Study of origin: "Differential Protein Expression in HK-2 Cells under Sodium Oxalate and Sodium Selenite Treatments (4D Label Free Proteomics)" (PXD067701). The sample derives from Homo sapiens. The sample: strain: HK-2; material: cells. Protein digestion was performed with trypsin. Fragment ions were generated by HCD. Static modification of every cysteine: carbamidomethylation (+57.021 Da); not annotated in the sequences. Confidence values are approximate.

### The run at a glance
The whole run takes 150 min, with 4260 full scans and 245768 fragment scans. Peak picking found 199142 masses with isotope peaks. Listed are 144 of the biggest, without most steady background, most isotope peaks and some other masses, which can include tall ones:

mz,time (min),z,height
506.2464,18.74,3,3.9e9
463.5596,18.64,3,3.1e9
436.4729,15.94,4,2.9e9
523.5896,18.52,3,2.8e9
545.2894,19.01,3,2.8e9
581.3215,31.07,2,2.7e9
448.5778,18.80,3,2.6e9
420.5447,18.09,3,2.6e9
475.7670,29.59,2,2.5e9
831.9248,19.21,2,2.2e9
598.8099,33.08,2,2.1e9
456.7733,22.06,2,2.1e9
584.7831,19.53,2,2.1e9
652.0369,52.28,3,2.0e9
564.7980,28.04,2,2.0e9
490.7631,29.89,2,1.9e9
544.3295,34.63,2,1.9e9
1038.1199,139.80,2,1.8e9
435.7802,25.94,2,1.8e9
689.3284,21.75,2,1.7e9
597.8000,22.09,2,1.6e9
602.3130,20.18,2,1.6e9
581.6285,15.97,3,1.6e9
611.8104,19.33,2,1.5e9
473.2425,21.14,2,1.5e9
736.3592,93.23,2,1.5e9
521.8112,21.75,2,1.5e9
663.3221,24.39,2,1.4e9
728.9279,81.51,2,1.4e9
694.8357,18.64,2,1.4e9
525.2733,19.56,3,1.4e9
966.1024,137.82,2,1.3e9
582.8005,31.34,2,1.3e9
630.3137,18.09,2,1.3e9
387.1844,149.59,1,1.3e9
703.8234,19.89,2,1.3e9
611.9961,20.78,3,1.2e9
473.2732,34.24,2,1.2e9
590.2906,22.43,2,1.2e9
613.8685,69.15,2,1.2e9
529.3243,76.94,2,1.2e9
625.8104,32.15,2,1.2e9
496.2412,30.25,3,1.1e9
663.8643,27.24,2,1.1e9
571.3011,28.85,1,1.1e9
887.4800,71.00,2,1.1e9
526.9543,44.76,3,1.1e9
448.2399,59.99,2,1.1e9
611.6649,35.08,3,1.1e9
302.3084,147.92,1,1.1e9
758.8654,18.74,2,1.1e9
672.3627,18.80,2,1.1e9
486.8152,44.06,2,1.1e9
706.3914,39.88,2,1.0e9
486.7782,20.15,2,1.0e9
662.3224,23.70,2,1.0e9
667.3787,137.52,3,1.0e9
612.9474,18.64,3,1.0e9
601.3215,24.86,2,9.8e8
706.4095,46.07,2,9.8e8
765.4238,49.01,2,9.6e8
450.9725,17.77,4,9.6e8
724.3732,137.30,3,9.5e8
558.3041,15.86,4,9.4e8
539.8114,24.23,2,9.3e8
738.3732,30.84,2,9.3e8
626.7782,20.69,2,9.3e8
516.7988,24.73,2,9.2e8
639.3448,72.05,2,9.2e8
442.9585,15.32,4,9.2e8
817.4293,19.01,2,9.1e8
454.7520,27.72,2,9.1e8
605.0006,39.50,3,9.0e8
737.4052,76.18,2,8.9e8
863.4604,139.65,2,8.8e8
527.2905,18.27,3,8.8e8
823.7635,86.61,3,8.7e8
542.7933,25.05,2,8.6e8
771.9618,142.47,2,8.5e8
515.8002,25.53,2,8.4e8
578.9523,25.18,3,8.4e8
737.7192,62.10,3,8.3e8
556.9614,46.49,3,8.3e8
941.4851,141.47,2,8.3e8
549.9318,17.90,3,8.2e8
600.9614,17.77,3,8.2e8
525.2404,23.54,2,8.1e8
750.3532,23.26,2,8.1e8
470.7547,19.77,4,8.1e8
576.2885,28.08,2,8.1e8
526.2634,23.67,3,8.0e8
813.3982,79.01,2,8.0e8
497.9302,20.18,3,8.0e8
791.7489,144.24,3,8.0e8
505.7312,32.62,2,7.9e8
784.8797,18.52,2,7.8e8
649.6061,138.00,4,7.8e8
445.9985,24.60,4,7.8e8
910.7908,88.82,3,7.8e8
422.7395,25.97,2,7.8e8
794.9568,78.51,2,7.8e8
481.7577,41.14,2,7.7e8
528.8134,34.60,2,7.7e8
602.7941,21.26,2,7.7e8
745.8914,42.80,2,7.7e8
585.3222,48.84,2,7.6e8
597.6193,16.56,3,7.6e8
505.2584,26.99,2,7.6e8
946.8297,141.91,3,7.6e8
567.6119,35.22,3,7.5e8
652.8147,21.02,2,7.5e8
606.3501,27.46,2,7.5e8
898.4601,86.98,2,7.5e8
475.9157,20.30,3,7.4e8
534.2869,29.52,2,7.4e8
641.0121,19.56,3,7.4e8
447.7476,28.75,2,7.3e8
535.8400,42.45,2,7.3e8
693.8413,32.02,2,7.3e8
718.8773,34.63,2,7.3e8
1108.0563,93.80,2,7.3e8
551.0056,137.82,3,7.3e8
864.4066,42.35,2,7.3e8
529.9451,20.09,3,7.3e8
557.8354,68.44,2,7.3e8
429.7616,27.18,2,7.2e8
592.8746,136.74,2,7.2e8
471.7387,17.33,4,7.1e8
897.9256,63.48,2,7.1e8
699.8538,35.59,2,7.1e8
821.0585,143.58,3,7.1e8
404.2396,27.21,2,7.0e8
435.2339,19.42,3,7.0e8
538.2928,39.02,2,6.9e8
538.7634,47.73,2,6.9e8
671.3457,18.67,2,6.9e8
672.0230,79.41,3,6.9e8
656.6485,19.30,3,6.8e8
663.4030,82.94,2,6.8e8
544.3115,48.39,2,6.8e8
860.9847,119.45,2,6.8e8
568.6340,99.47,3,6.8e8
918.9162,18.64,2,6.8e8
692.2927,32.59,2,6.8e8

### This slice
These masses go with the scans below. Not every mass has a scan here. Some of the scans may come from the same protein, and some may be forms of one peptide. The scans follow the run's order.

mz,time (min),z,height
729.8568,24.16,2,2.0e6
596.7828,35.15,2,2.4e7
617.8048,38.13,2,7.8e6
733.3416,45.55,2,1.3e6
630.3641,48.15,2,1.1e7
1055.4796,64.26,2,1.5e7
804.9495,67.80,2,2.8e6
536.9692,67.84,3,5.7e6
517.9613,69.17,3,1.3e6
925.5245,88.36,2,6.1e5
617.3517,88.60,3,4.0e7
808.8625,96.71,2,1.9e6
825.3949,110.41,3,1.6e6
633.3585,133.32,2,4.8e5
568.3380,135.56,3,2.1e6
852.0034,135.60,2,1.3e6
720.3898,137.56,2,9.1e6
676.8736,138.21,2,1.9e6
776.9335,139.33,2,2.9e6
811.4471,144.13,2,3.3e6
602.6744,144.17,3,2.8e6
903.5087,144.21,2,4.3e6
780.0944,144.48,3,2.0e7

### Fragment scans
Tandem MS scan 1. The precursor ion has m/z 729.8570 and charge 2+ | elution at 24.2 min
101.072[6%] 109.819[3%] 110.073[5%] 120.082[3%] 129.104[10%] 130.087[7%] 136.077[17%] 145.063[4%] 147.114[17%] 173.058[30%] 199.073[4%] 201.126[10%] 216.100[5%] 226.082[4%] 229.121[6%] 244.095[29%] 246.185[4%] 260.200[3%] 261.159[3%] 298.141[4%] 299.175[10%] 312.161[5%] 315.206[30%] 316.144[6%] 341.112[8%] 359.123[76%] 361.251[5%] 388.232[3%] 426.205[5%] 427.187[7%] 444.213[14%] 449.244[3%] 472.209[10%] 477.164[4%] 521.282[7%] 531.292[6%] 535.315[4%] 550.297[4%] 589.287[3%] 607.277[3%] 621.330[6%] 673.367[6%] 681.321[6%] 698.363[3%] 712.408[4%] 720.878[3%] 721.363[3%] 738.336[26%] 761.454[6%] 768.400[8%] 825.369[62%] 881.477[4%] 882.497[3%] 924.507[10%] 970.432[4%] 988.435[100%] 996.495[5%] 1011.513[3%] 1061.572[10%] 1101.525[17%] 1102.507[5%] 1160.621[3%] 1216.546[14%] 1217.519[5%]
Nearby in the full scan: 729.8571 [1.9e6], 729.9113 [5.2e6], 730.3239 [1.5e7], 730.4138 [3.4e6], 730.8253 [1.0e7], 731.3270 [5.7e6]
Candidate sequences:
- YGNQDLFATSQSK (85%)
Protein: E3 ubiquitin-protein ligase Itchy homolog (ITCH, Q96J02)
Peaks accounted for: Imm-Q at 101.07 | Imm-F at 120.08 | y1-H2O at 129.10 | y1-NH3 at 130.09 | Imm-Y at 136.08 | y1 at 147.11 | y4 at 449.24 | y5 at 550.30 | y6 at 621.33 | y7 at 768.40 | y8 at 881.48 | y9 at 996.50

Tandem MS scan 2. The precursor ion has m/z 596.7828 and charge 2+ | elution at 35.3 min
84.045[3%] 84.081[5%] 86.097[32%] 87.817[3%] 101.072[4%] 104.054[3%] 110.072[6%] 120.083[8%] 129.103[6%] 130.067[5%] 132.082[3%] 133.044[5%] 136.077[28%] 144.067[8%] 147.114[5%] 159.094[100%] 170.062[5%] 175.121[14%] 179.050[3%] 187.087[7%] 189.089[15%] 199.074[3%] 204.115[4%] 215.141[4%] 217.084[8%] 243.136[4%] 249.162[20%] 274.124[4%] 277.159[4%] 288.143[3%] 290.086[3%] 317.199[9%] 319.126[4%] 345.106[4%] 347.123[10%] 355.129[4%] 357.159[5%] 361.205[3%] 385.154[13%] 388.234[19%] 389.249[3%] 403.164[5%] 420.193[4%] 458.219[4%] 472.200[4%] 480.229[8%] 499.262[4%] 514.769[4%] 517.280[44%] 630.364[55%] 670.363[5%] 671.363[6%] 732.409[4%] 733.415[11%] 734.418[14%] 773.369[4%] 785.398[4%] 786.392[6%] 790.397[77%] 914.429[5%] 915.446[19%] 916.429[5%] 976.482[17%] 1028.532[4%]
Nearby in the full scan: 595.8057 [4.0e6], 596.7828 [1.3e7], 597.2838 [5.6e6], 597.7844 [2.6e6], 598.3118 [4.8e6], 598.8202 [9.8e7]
Candidate sequences:
- DTWCIEAAAR (99%)
Protein: Very long-chain specific acyl-CoA dehydrogenase, mitochondrial (ACADVL, P49748)
Peaks accounted for: Imm-E-H2O at 84.05 | Imm-L/I at 86.10 | Imm-C(cam) at 133.04 | Imm-W at 159.09 | y1 at 175.12 | a2 at 189.09 | b2-H2O at 199.07 | internal IE-CO at 215.14 | b2 at 217.08 | internal IE at 243.14 | internal CI at 274.12 | y3 at 317.20 | internal WC-CO at 319.13 | internal WC at 347.12 | b3-H2O at 385.15 | y4 at 388.23 | b3 at 403.16 | y8-NH3^2 at 480.23 | y5-H2O at 499.26 | y5 at 517.28 | y6 at 630.36 | y7-NH3 at 773.37 | y7 at 790.40 | y8 at 976.48

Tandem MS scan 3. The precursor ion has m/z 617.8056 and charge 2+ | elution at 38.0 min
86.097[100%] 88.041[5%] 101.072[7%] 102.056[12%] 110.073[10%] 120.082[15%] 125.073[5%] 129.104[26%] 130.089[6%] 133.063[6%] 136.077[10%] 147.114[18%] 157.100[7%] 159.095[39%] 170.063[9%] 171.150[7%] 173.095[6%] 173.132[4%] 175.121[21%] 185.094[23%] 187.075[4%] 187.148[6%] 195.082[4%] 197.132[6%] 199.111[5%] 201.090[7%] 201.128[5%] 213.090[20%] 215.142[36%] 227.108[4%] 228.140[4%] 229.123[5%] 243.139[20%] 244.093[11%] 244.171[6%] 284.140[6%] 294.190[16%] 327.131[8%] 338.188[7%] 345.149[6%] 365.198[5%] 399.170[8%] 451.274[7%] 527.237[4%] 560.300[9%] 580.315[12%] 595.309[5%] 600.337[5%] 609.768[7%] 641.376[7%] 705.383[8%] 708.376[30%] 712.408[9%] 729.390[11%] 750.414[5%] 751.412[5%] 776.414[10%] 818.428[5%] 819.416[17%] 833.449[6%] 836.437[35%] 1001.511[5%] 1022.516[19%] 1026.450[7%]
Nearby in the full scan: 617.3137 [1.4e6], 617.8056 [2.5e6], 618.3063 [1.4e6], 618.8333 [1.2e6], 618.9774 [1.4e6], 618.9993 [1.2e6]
Candidate sequences:
- DPWQQELYR (99%)
Protein: Very long-chain specific acyl-CoA dehydrogenase, mitochondrial (ACADVL, P49748)
Peaks accounted for: Imm-L/I at 86.10 | a1 at 88.04 | Imm-Q at 101.07 | Imm-E at 102.06 | Imm-Y at 136.08 | Imm-W at 159.10 | y1 at 175.12 | a2 at 185.09 | b2-H2O at 195.08 | b2 at 213.09 | internal EL-CO at 215.14 | internal EL at 243.14 | y2 at 338.19 | b3 at 399.17 | y3 at 451.27 | b4 at 527.24 | y4 at 580.32 | y5 at 708.38 | y6-H2O at 818.43 | y6-NH3 at 819.42 | y6 at 836.44 | y7 at 1022.52

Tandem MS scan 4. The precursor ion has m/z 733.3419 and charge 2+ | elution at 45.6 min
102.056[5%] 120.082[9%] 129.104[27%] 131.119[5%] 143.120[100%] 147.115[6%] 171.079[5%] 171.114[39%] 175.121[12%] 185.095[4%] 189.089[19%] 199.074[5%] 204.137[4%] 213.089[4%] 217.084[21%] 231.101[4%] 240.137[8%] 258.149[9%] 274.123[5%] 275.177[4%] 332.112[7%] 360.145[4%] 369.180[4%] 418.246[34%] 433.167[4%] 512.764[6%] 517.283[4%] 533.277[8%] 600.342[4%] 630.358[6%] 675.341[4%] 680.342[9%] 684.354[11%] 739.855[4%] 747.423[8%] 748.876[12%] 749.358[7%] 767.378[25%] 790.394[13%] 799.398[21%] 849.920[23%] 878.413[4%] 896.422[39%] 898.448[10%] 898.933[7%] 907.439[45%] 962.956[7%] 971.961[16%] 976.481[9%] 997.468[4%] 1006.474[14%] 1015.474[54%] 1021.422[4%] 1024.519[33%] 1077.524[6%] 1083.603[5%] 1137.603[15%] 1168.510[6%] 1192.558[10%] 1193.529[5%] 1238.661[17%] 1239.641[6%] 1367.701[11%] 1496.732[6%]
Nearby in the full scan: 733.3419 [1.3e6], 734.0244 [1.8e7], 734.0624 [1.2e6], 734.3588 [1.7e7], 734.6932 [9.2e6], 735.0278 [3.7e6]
Relative to scan 2, this peptide measures about 273.12 Da heavier. Shared peaks include that scan's y1, y5, y6, y7 and y8.
Candidate sequences:
- LCDTWCIEAAAR (90%)
Protein: Very long-chain specific acyl-CoA dehydrogenase, mitochondrial (ACADVL, P49748)
Peaks accounted for: Imm-E at 102.06 | y1 at 175.12 | b2 at 274.12 | y5 at 517.28 | y6 at 630.36 | y7 at 790.39 | y8 at 976.48 | y9 at 1077.52 | y10 at 1192.56

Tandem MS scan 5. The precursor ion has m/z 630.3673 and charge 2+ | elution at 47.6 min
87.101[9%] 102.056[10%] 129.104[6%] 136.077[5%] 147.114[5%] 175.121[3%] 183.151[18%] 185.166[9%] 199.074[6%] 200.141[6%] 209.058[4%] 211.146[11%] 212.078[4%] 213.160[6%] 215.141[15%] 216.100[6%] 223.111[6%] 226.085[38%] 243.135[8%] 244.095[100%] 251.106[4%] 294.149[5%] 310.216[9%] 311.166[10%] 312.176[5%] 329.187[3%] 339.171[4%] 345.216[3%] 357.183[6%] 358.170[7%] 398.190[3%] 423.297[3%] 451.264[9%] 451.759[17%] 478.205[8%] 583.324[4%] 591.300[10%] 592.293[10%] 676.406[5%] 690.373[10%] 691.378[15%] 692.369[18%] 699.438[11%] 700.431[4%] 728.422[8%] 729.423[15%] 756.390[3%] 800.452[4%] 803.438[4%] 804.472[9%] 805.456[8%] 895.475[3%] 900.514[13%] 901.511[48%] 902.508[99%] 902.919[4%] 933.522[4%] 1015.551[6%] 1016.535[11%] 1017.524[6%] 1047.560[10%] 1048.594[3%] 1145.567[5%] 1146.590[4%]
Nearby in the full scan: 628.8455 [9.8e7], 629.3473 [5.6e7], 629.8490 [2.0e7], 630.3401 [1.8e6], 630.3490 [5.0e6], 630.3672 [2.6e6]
Candidate sequences:
- IVNEQFLLQR (60%)
Protein: Very long-chain specific acyl-CoA dehydrogenase, mitochondrial (ACADVL, P49748), if the peptide is right
Peaks accounted for: Imm-E at 102.06 | y1 at 175.12 | a2 at 185.17 | b2 at 213.16 | y5 at 676.41 | y6 at 804.47 | y7 at 933.52 | y8 at 1047.56

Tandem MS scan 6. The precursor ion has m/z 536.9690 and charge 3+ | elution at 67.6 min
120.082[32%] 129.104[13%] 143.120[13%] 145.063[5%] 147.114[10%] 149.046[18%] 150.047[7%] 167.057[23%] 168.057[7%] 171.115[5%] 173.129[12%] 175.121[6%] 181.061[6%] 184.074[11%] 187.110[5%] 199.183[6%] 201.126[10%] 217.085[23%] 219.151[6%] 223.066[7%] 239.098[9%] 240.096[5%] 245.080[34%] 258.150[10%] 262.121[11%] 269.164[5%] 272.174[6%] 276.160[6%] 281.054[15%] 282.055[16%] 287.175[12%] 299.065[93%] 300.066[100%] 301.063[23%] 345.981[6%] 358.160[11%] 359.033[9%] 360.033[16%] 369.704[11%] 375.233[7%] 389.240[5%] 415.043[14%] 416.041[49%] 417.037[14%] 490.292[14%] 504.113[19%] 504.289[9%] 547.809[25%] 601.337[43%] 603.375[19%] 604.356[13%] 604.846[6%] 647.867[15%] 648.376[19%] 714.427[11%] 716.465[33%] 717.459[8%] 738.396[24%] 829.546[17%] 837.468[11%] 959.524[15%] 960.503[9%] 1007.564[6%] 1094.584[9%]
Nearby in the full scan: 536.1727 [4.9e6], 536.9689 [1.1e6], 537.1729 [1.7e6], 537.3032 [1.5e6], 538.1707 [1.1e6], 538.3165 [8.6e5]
Candidate sequences:
- GSGLSLSGLVHPELSR (99%)
Protein: Very long-chain specific acyl-CoA dehydrogenase, mitochondrial (ACADVL, P49748)
Peaks accounted for: b2 at 145.06 | y1 at 175.12 | b3-H2O at 184.07 | y6^2 at 369.70 | y3 at 375.23 | y9^2 at 504.29 | y10^2 at 547.81 | y5 at 601.34 | y11^2 at 604.36 | y12^2 at 647.87 | y6 at 738.40 | y7 at 837.47 | y9 at 1007.56

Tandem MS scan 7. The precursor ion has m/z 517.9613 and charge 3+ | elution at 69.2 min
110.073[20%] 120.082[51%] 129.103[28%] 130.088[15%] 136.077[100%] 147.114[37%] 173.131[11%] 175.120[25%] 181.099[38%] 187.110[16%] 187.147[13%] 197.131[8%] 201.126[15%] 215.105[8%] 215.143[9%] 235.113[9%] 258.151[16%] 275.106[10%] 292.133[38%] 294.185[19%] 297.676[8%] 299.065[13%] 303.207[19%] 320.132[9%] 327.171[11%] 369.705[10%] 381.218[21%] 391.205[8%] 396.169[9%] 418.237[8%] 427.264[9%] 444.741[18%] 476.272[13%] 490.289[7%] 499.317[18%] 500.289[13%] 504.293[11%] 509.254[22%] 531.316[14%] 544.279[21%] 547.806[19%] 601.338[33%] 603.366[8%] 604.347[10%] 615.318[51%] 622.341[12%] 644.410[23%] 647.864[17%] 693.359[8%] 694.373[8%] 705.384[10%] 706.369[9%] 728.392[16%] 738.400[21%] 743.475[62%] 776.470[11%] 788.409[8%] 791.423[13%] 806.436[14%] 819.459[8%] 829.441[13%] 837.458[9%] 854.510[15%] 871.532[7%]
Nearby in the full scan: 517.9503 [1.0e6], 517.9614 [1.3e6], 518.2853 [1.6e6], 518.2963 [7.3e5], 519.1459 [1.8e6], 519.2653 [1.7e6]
Relative to scan 6, this peptide measures about 57.02 Da lighter. Recurring here: scan 6's y5, y6, y6^2, y7, y9^2, y10^2, y11^2 and y12^2.
Candidate sequences:
- SGLSLSGLVHPELSR (99%)
Protein: Very long-chain specific acyl-CoA dehydrogenase, mitochondrial (ACADVL, P49748)
Peaks accounted for: Imm-H at 110.07 | y1 at 175.12 | b3 at 258.15 | b4-H2O at 327.17 | y6^2 at 369.71 | b10^2 at 476.27 | y9^2 at 504.29 | y10^2 at 547.81 | y5 at 601.34 | y11^2 at 604.35 | y12^2 at 647.86 | y6 at 738.40 | y7-H2O at 819.46 | y7 at 837.46

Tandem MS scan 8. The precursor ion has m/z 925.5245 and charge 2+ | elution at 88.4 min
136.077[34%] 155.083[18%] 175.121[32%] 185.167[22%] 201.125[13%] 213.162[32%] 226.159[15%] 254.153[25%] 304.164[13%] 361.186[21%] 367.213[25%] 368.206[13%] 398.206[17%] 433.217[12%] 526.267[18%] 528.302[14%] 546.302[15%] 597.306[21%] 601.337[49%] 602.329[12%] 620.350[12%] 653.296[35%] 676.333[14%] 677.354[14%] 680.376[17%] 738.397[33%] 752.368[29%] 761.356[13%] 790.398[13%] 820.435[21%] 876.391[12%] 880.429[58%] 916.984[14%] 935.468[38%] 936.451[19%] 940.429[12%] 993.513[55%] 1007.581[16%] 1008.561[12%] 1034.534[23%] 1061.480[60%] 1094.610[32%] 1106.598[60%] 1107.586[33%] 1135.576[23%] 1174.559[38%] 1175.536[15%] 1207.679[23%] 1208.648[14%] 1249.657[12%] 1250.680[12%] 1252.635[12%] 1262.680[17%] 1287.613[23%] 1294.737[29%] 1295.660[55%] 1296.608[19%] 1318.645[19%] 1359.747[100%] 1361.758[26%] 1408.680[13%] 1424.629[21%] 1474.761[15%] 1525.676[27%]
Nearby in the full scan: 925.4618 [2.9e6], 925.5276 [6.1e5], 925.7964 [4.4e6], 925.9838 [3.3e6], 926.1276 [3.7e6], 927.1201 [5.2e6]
Compared with scan 6, this peptide measures about 241.15 Da heavier. The peaks in common include that scan's y1, y5, y6 and y9.
Candidate sequences:
- AGLGSGLSLSGLVHPELSR (90%)
Protein: Very long-chain specific acyl-CoA dehydrogenase, mitochondrial (ACADVL, P49748)
Peaks accounted for: y1 at 175.12 | y5 at 601.34 | y6 at 738.40 | y7-NH3 at 820.44 | y9 at 1007.58 | y10 at 1094.61 | y11 at 1207.68 | y12 at 1294.74

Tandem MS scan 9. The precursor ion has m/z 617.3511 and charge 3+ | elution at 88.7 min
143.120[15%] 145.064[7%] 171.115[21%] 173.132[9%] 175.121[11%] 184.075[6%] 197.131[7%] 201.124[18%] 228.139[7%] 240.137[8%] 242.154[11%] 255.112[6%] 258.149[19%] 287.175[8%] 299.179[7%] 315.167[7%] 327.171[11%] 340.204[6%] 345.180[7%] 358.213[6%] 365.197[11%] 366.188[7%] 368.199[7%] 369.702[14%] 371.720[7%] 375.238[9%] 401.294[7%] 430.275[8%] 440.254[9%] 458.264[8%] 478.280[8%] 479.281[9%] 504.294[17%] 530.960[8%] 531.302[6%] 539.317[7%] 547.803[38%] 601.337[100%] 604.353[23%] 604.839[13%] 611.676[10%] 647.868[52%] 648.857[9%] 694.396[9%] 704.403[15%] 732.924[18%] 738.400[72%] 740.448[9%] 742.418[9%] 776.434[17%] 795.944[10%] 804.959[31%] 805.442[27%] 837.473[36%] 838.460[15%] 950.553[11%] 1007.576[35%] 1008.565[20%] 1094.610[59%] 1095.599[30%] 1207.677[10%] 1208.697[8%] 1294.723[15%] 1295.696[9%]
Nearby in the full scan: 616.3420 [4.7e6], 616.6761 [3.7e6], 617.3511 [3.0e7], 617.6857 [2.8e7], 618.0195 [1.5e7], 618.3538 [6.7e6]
The same neutral mass as scan 8, in a different charge state and at about the same time. Shared peaks include that scan's y1, y5, y6, y9, y10, y11 and y12.
Candidate sequences:
- AGLGSGLSLSGLVHPELSR (99%)
Protein: Very long-chain specific acyl-CoA dehydrogenase, mitochondrial (ACADVL, P49748)
Peaks accounted for: internal GL-CO at 143.12 | internal GS at 145.06 | internal GL at 171.12 | internal LS-CO at 173.13 | y1 at 175.12 | internal LS at 201.12 | internal GLG at 228.14 | internal LGS-H2O at 240.14 | b3 at 242.15 | internal LGS at 258.15 | b4 at 299.18 | internal GLGS at 315.17 | internal SGLS at 345.18 | y3-NH3 at 358.21 | b5-H2O at 368.20 | y6^2 at 369.70 | y3 at 375.24 | y9^2 at 504.29 | y10^2 at 547.80 | y5 at 601.34 | y11^2 at 604.35 | precursor-NH3^3 at 611.68 | y12^2 at 647.87 | y13^2 at 704.40 | y14^2 at 732.92 | y6 at 738.40 | y15^2 at 776.43 | y16-H2O^2 at 795.94 | y16^2 at 804.96 | y7 at 837.47 | b18^2 at 838.46 | y8 at 950.55 | y9 at 1007.58 | y10 at 1094.61 | y11 at 1207.68 | y12 at 1294.72

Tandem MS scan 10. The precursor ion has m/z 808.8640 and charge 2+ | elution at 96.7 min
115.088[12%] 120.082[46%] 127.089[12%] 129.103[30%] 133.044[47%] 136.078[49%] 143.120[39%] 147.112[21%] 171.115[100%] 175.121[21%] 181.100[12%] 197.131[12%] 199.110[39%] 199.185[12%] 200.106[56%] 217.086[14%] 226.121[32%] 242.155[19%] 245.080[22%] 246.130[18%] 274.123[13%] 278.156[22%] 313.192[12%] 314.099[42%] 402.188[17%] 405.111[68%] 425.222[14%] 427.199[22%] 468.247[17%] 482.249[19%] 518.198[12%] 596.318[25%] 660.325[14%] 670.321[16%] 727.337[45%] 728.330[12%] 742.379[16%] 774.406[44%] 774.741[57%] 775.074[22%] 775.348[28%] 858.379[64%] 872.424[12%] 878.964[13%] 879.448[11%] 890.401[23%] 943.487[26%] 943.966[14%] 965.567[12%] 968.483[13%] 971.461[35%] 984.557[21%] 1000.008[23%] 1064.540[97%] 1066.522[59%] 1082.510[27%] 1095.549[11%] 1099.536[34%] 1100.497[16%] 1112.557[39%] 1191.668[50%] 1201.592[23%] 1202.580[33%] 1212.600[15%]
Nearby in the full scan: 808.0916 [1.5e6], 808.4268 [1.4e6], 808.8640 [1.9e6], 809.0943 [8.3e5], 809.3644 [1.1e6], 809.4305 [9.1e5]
Candidate sequences:
- DECIQIMGGMGFMK (99%)
Protein: Very long-chain specific acyl-CoA dehydrogenase, mitochondrial (ACADVL, P49748)
Peaks accounted for: Imm-F at 120.08 | y1-H2O at 129.10 | Imm-C(cam) at 133.04 | y1 at 147.11 | a2 at 217.09 | b2 at 245.08 | y2 at 278.16 | internal CIQ at 402.19 | b3 at 405.11 | y3 at 425.22 | y4 at 482.25 | b4 at 518.20 | y6 at 670.32 | y7 at 727.34 | y8 at 858.38 | b7 at 890.40 | y9 at 971.46 | y10-NH3 at 1082.51 | y10 at 1099.54 | y11 at 1212.60

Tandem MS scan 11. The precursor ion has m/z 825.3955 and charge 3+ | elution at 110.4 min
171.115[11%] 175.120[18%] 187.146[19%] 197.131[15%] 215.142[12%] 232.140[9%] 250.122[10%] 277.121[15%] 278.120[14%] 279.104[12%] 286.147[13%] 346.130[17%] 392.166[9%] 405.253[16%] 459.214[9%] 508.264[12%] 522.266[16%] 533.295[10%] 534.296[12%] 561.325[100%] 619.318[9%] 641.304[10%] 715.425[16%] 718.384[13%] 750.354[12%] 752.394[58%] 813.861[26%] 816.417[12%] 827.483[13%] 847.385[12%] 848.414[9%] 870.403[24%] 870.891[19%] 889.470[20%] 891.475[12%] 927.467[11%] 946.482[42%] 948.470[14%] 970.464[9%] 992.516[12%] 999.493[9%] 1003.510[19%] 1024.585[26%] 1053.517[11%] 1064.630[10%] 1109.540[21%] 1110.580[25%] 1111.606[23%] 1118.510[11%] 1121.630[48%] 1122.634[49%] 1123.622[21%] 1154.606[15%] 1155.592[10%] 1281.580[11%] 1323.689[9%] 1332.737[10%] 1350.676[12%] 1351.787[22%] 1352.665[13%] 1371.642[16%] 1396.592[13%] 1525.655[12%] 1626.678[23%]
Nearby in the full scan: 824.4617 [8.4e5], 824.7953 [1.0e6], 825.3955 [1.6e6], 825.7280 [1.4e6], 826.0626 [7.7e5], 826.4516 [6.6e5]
Candidate sequences:
- ITEDYLLTEDYDNHPFWFR (99%)
Protein: Lysophospholipid acyltransferase 5 (LPCAT3, Q6P1A2)
Peaks accounted for: y1 at 175.12 | a2 at 187.15 | b2-H2O at 197.13 | b2 at 215.14 | b4 at 459.21 | y3 at 508.26 | y9^2 at 641.30 | y5 at 752.39 | y12^2 at 813.86 | y13^2 at 870.40 | y6 at 889.47 | y7 at 1003.51 | y8 at 1118.51 | y9 at 1281.58 | y10 at 1396.59 | y11 at 1525.66 | y12 at 1626.68

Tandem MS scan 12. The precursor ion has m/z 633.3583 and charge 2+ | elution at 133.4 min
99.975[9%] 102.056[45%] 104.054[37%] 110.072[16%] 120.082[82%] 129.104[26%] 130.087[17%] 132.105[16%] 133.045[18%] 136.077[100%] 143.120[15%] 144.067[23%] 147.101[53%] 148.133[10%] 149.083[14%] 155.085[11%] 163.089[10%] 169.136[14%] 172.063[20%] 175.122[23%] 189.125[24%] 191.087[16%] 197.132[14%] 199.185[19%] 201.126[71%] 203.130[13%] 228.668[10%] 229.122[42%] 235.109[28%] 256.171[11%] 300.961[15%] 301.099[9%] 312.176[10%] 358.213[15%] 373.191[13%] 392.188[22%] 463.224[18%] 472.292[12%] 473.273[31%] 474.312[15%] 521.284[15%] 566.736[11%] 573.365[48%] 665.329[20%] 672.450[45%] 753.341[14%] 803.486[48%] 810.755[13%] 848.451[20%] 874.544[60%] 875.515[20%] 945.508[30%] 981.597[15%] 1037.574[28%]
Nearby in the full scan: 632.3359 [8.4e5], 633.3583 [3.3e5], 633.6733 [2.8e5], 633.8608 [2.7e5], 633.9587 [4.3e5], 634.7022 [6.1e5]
Candidate sequences:
- DLYAMVVVLSR (99%)
Protein: Very long-chain specific acyl-CoA dehydrogenase, mitochondrial (ACADVL, P49748)
Peaks accounted for: Imm-M at 104.05 | Imm-Y at 136.08 | y1 at 175.12 | a2 at 201.13 | b2 at 229.12 | y3-NH3 at 358.21 | b3 at 392.19 | b4 at 463.22 | y4 at 474.31 | y6 at 672.45 | y7 at 803.49 | y8 at 874.54

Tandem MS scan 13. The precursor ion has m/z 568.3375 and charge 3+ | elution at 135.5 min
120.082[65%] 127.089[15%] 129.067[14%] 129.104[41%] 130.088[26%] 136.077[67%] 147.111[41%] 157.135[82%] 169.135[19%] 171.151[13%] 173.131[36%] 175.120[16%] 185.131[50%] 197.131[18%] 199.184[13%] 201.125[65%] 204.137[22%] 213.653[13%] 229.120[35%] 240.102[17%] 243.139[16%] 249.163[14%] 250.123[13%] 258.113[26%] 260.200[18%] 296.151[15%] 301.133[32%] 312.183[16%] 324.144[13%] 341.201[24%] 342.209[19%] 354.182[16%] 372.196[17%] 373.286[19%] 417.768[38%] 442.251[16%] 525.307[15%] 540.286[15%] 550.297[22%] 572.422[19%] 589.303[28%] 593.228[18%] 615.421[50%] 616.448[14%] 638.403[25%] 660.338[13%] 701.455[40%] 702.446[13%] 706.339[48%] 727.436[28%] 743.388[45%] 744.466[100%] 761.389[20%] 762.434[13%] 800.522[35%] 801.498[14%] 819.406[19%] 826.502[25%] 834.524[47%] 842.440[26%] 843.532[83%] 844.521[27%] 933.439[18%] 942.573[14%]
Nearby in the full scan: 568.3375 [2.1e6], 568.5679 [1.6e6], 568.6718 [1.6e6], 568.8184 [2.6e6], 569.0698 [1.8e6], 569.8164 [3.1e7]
Candidate sequences:
- ALEQFATVVEAK(carb)LIK (90%)
Protein: Very long-chain specific acyl-CoA dehydrogenase, mitochondrial (ACADVL, P49748)
Peaks accounted for: Imm-F at 120.08 | y1-H2O at 129.10 | y1-NH3 at 130.09 | y1 at 147.11 | a2 at 157.14 | b2 at 185.13 | y2 at 260.20 | y3 at 373.29 | b5 at 589.30 | y5 at 615.42 | b6 at 660.34 | y6-NH3 at 727.44 | b7-H2O at 743.39 | y6 at 744.47 | b7 at 761.39 | y7-NH3 at 826.50 | b8-H2O at 842.44 | y7 at 843.53

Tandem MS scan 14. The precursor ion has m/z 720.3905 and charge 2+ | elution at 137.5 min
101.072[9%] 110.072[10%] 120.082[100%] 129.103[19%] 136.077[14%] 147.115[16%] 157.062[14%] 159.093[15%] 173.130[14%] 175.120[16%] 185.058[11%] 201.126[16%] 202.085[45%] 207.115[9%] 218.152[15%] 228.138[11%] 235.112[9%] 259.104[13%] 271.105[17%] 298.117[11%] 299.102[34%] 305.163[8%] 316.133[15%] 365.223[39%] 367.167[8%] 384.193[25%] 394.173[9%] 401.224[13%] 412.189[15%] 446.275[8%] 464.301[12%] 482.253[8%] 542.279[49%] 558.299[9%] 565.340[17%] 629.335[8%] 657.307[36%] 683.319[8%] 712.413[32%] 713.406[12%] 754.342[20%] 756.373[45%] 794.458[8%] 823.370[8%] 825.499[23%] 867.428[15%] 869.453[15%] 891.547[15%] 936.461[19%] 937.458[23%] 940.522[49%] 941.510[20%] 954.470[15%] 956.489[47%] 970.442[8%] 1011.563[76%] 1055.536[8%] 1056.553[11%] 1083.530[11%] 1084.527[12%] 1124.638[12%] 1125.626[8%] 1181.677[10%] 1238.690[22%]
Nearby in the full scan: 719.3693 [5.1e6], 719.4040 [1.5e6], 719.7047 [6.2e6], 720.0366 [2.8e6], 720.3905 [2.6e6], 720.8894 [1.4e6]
Candidate sequences:
- SNGGLADIFTVFAK (99%)
Protein: Very long-chain specific acyl-CoA dehydrogenase, mitochondrial (ACADVL, P49748)
Peaks accounted for: Imm-F at 120.08 | y1-H2O at 129.10 | y1 at 147.12 | b2-NH3 at 185.06 | y2-NH3 at 201.13 | b2 at 202.09 | y2 at 218.15 | internal GGL at 228.14 | b3 at 259.10 | b4-H2O at 298.12 | b4-NH3 at 299.10 | b4 at 316.13 | y3 at 365.22 | b5-NH3 at 412.19 | y5 at 565.34 | y6 at 712.41 | y7 at 825.50 | y8 at 940.52 | y9 at 1011.56 | y10 at 1124.64 | y11 at 1181.68 | y12 at 1238.69

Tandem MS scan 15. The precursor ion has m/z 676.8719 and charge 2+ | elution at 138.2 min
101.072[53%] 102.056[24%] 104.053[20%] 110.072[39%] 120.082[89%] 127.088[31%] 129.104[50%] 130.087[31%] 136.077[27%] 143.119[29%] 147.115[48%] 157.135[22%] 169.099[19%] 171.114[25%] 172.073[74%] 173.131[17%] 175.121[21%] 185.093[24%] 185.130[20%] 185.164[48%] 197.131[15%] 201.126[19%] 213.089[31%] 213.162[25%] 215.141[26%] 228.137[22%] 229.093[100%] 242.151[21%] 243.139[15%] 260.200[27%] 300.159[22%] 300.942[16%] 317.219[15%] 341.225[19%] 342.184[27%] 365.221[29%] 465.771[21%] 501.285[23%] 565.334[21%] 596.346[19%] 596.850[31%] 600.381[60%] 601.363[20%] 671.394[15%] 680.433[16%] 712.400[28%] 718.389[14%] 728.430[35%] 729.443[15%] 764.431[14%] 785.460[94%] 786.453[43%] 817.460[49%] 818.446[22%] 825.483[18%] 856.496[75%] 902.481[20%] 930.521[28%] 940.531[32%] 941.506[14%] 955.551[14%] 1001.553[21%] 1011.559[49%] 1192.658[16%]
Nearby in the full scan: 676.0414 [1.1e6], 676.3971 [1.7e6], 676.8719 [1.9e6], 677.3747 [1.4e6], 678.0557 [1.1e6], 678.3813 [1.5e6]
Compared with scan 14, the neutral mass is about 87.04 Da lighter. Recurring here: that scan's y1, y3, y5, y6, y7, y8 and y9. Moved by the same mass: that scan's b3 to 172.07 (b2 here), b4 to 229.09 (b3 here).
Candidate sequences:
- NGGLADIFTVFAK (99%)
Protein: Very long-chain specific acyl-CoA dehydrogenase, mitochondrial (ACADVL, P49748)
Peaks accounted for: Imm-F at 120.08 | y1-H2O at 129.10 | y1-NH3 at 130.09 | y1 at 147.12 | b2 at 172.07 | y2-NH3 at 201.13 | internal GGL at 228.14 | b3 at 229.09 | internal GLA at 242.15 | internal LAD at 300.16 | b4 at 342.18 | y3 at 365.22 | y5 at 565.33 | y6 at 712.40 | y7 at 825.48 | y8 at 940.53 | y9 at 1011.56

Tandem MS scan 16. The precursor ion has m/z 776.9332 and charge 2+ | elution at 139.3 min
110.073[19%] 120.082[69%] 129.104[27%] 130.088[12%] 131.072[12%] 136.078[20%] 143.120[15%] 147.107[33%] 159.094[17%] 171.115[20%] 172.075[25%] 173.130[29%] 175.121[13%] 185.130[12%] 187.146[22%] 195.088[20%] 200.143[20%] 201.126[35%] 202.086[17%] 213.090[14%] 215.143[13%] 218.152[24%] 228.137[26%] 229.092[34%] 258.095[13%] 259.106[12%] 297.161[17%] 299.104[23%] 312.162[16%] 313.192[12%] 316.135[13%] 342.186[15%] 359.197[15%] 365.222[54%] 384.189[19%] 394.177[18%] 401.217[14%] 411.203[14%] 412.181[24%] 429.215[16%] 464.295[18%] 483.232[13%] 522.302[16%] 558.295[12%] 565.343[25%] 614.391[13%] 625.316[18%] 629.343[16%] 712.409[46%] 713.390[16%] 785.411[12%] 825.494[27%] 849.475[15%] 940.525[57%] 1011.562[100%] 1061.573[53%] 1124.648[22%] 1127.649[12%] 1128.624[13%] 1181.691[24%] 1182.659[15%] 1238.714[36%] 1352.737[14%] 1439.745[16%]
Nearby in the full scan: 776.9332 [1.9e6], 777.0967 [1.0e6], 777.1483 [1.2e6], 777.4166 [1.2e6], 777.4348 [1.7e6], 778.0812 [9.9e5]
Relative to scan 14, this peptide measures about 113.09 Da heavier. Shared peaks include that scan's y2, y3, y5, y6, y7, y8, y9 and y10. Moved by the same mass: scan 14's b4 to 429.22 (b5 here).
Candidate sequences:
- ISNGGLADIFTVFAK (99%)
Protein: Very long-chain specific acyl-CoA dehydrogenase, mitochondrial (ACADVL, P49748)
Peaks accounted for: Imm-F at 120.08 | y1-H2O at 129.10 | y1-NH3 at 130.09 | internal GL-CO at 143.12 | internal GL at 171.12 | internal NG at 172.08 | a2 at 173.13 | internal LA at 185.13 | y2-H2O at 200.14 | b2 at 201.13 | internal SN at 202.09 | y2 at 218.15 | internal GGL at 228.14 | internal SNG at 259.11 | b3-H2O at 297.16 | y3 at 365.22 | a5 at 401.22 | b5-H2O at 411.20 | b5 at 429.22 | y4 at 464.30 | y5 at 565.34 | y6 at 712.41 | y7 at 825.49 | y8 at 940.53 | y9 at 1011.56 | y10 at 1124.65 | y13 at 1352.74

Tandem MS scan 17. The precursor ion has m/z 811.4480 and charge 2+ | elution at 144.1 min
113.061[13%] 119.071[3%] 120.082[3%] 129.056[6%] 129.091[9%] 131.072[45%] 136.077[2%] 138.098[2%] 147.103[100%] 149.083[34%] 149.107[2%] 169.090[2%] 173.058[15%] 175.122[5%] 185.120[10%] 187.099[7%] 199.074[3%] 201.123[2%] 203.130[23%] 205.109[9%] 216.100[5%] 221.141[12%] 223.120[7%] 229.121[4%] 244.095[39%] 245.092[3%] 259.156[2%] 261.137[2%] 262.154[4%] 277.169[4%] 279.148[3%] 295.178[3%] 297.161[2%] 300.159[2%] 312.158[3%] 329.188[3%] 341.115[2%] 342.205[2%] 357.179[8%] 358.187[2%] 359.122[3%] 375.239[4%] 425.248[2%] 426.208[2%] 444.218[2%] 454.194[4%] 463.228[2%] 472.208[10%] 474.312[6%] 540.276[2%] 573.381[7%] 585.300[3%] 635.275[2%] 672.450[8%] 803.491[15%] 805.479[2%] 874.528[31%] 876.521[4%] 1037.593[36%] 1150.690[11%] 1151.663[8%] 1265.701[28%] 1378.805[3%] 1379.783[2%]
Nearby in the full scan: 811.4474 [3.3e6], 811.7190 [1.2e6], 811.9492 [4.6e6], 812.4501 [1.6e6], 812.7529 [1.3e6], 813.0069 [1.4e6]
Compared with scan 12, this peptide measures about 356.18 Da heavier. Shared peaks include that scan's y1, y4, y6, y7 and y8. Shifted by that mass: scan 12's b2 to 585.30 (b6 here).
Candidate sequences:
- DGAIDLYAMVVVLSR (99%)
Protein: Very long-chain specific acyl-CoA dehydrogenase, mitochondrial (ACADVL, P49748)
Peaks accounted for: Imm-Y at 136.08 | b2 at 173.06 | y1 at 175.12 | a3 at 216.10 | b3 at 244.10 | y2 at 262.15 | internal AID at 300.16 | a4 at 329.19 | internal IDL at 342.21 | b4 at 357.18 | y3 at 375.24 | a5 at 444.22 | b5-H2O at 454.19 | b5 at 472.21 | y4 at 474.31 | y5 at 573.38 | b6 at 585.30 | y6 at 672.45 | y7 at 803.49 | y8 at 874.53 | y9 at 1037.59 | y10 at 1150.69 | y11 at 1265.70 | y12 at 1378.81

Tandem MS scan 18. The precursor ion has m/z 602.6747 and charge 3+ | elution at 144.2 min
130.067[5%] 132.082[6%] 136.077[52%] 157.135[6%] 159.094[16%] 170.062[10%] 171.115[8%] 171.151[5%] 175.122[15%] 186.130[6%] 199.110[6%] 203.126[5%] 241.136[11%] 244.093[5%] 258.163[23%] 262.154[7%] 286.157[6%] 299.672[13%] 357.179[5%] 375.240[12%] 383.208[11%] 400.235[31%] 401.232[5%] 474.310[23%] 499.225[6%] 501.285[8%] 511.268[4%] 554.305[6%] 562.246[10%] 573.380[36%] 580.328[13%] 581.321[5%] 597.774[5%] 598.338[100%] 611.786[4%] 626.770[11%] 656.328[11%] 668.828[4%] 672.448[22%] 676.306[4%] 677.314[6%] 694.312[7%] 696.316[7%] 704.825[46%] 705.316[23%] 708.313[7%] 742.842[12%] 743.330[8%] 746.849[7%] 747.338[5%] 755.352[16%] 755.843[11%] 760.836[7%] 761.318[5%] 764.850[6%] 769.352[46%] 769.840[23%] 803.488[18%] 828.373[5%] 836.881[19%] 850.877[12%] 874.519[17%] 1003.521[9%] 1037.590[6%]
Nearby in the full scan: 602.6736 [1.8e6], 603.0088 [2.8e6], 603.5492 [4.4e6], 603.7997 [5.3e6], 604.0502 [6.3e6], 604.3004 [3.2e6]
Relative to scan 17, this peptide measures about 184.12 Da heavier. Recurring here: scan 17's y2, y3, y4, y5, y6, y7, y8 and y9. Moved by the same mass: that scan's b2 to 357.18 (b4 here), b5 to 656.33 (b7 here).
Candidate sequences:
- LADGAIDLYAMVVVLSR (99%)
Protein: Very long-chain specific acyl-CoA dehydrogenase, mitochondrial (ACADVL, P49748)
Peaks accounted for: Imm-Y at 136.08 | a2 at 157.14 | y1 at 175.12 | y2 at 262.15 | b4 at 357.18 | y3 at 375.24 | y4 at 474.31 | y5 at 573.38 | b7 at 656.33 | y6 at 672.45 | y7 at 803.49 | y8 at 874.52 | b10 at 1003.52 | y9 at 1037.59

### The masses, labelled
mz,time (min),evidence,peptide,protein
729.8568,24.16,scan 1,YGNQDLFATSQSK,ITCH
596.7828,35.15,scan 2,DTWCIEAAAR,ACADVL
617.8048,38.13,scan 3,DPWQQELYR,ACADVL
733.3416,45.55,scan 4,LCDTWCIEAAAR,ACADVL
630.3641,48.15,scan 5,IVNEQFLLQR (uncertain),"ACADVL, if the peptide is right"
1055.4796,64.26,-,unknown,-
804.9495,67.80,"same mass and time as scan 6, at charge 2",GSGLSLSGLVHPELSR,ACADVL
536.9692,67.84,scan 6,GSGLSLSGLVHPELSR,ACADVL
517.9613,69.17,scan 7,SGLSLSGLVHPELSR,ACADVL
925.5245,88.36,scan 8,AGLGSGLSLSGLVHPELSR,ACADVL
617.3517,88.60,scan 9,AGLGSGLSLSGLVHPELSR,ACADVL
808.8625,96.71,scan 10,DECIQIMGGMGFMK,ACADVL
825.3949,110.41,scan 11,ITEDYLLTEDYDNHPFWFR,LPCAT3
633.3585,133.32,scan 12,DLYAMVVVLSR,ACADVL
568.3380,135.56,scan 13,ALEQFATVVEAK(carb)LIK,ACADVL
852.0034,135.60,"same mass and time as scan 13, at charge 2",ALEQFATVVEAK(carb)LIK,ACADVL
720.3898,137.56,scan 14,SNGGLADIFTVFAK,ACADVL
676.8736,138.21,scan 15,NGGLADIFTVFAK,ACADVL
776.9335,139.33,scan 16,ISNGGLADIFTVFAK,ACADVL
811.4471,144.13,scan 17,DGAIDLYAMVVVLSR,ACADVL
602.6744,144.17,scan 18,LADGAIDLYAMVVVLSR,ACADVL
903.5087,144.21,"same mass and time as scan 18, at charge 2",LADGAIDLYAMVVVLSR,ACADVL
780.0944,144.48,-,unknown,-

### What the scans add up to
- Scans 2, 3, 4, 6, 7, 8, 9, 10, 12, 13, 14, 15, 16, 17 and 18: 14 peptides of Very long-chain specific acyl-CoA dehydrogenase, mitochondrial (ACADVL, P49748). These scans cover residues 250-264, 431-444, 513-531, 539-553, 568-584, 602-613 and 624-632 of its 655 residues. Scan 5 may belong here too.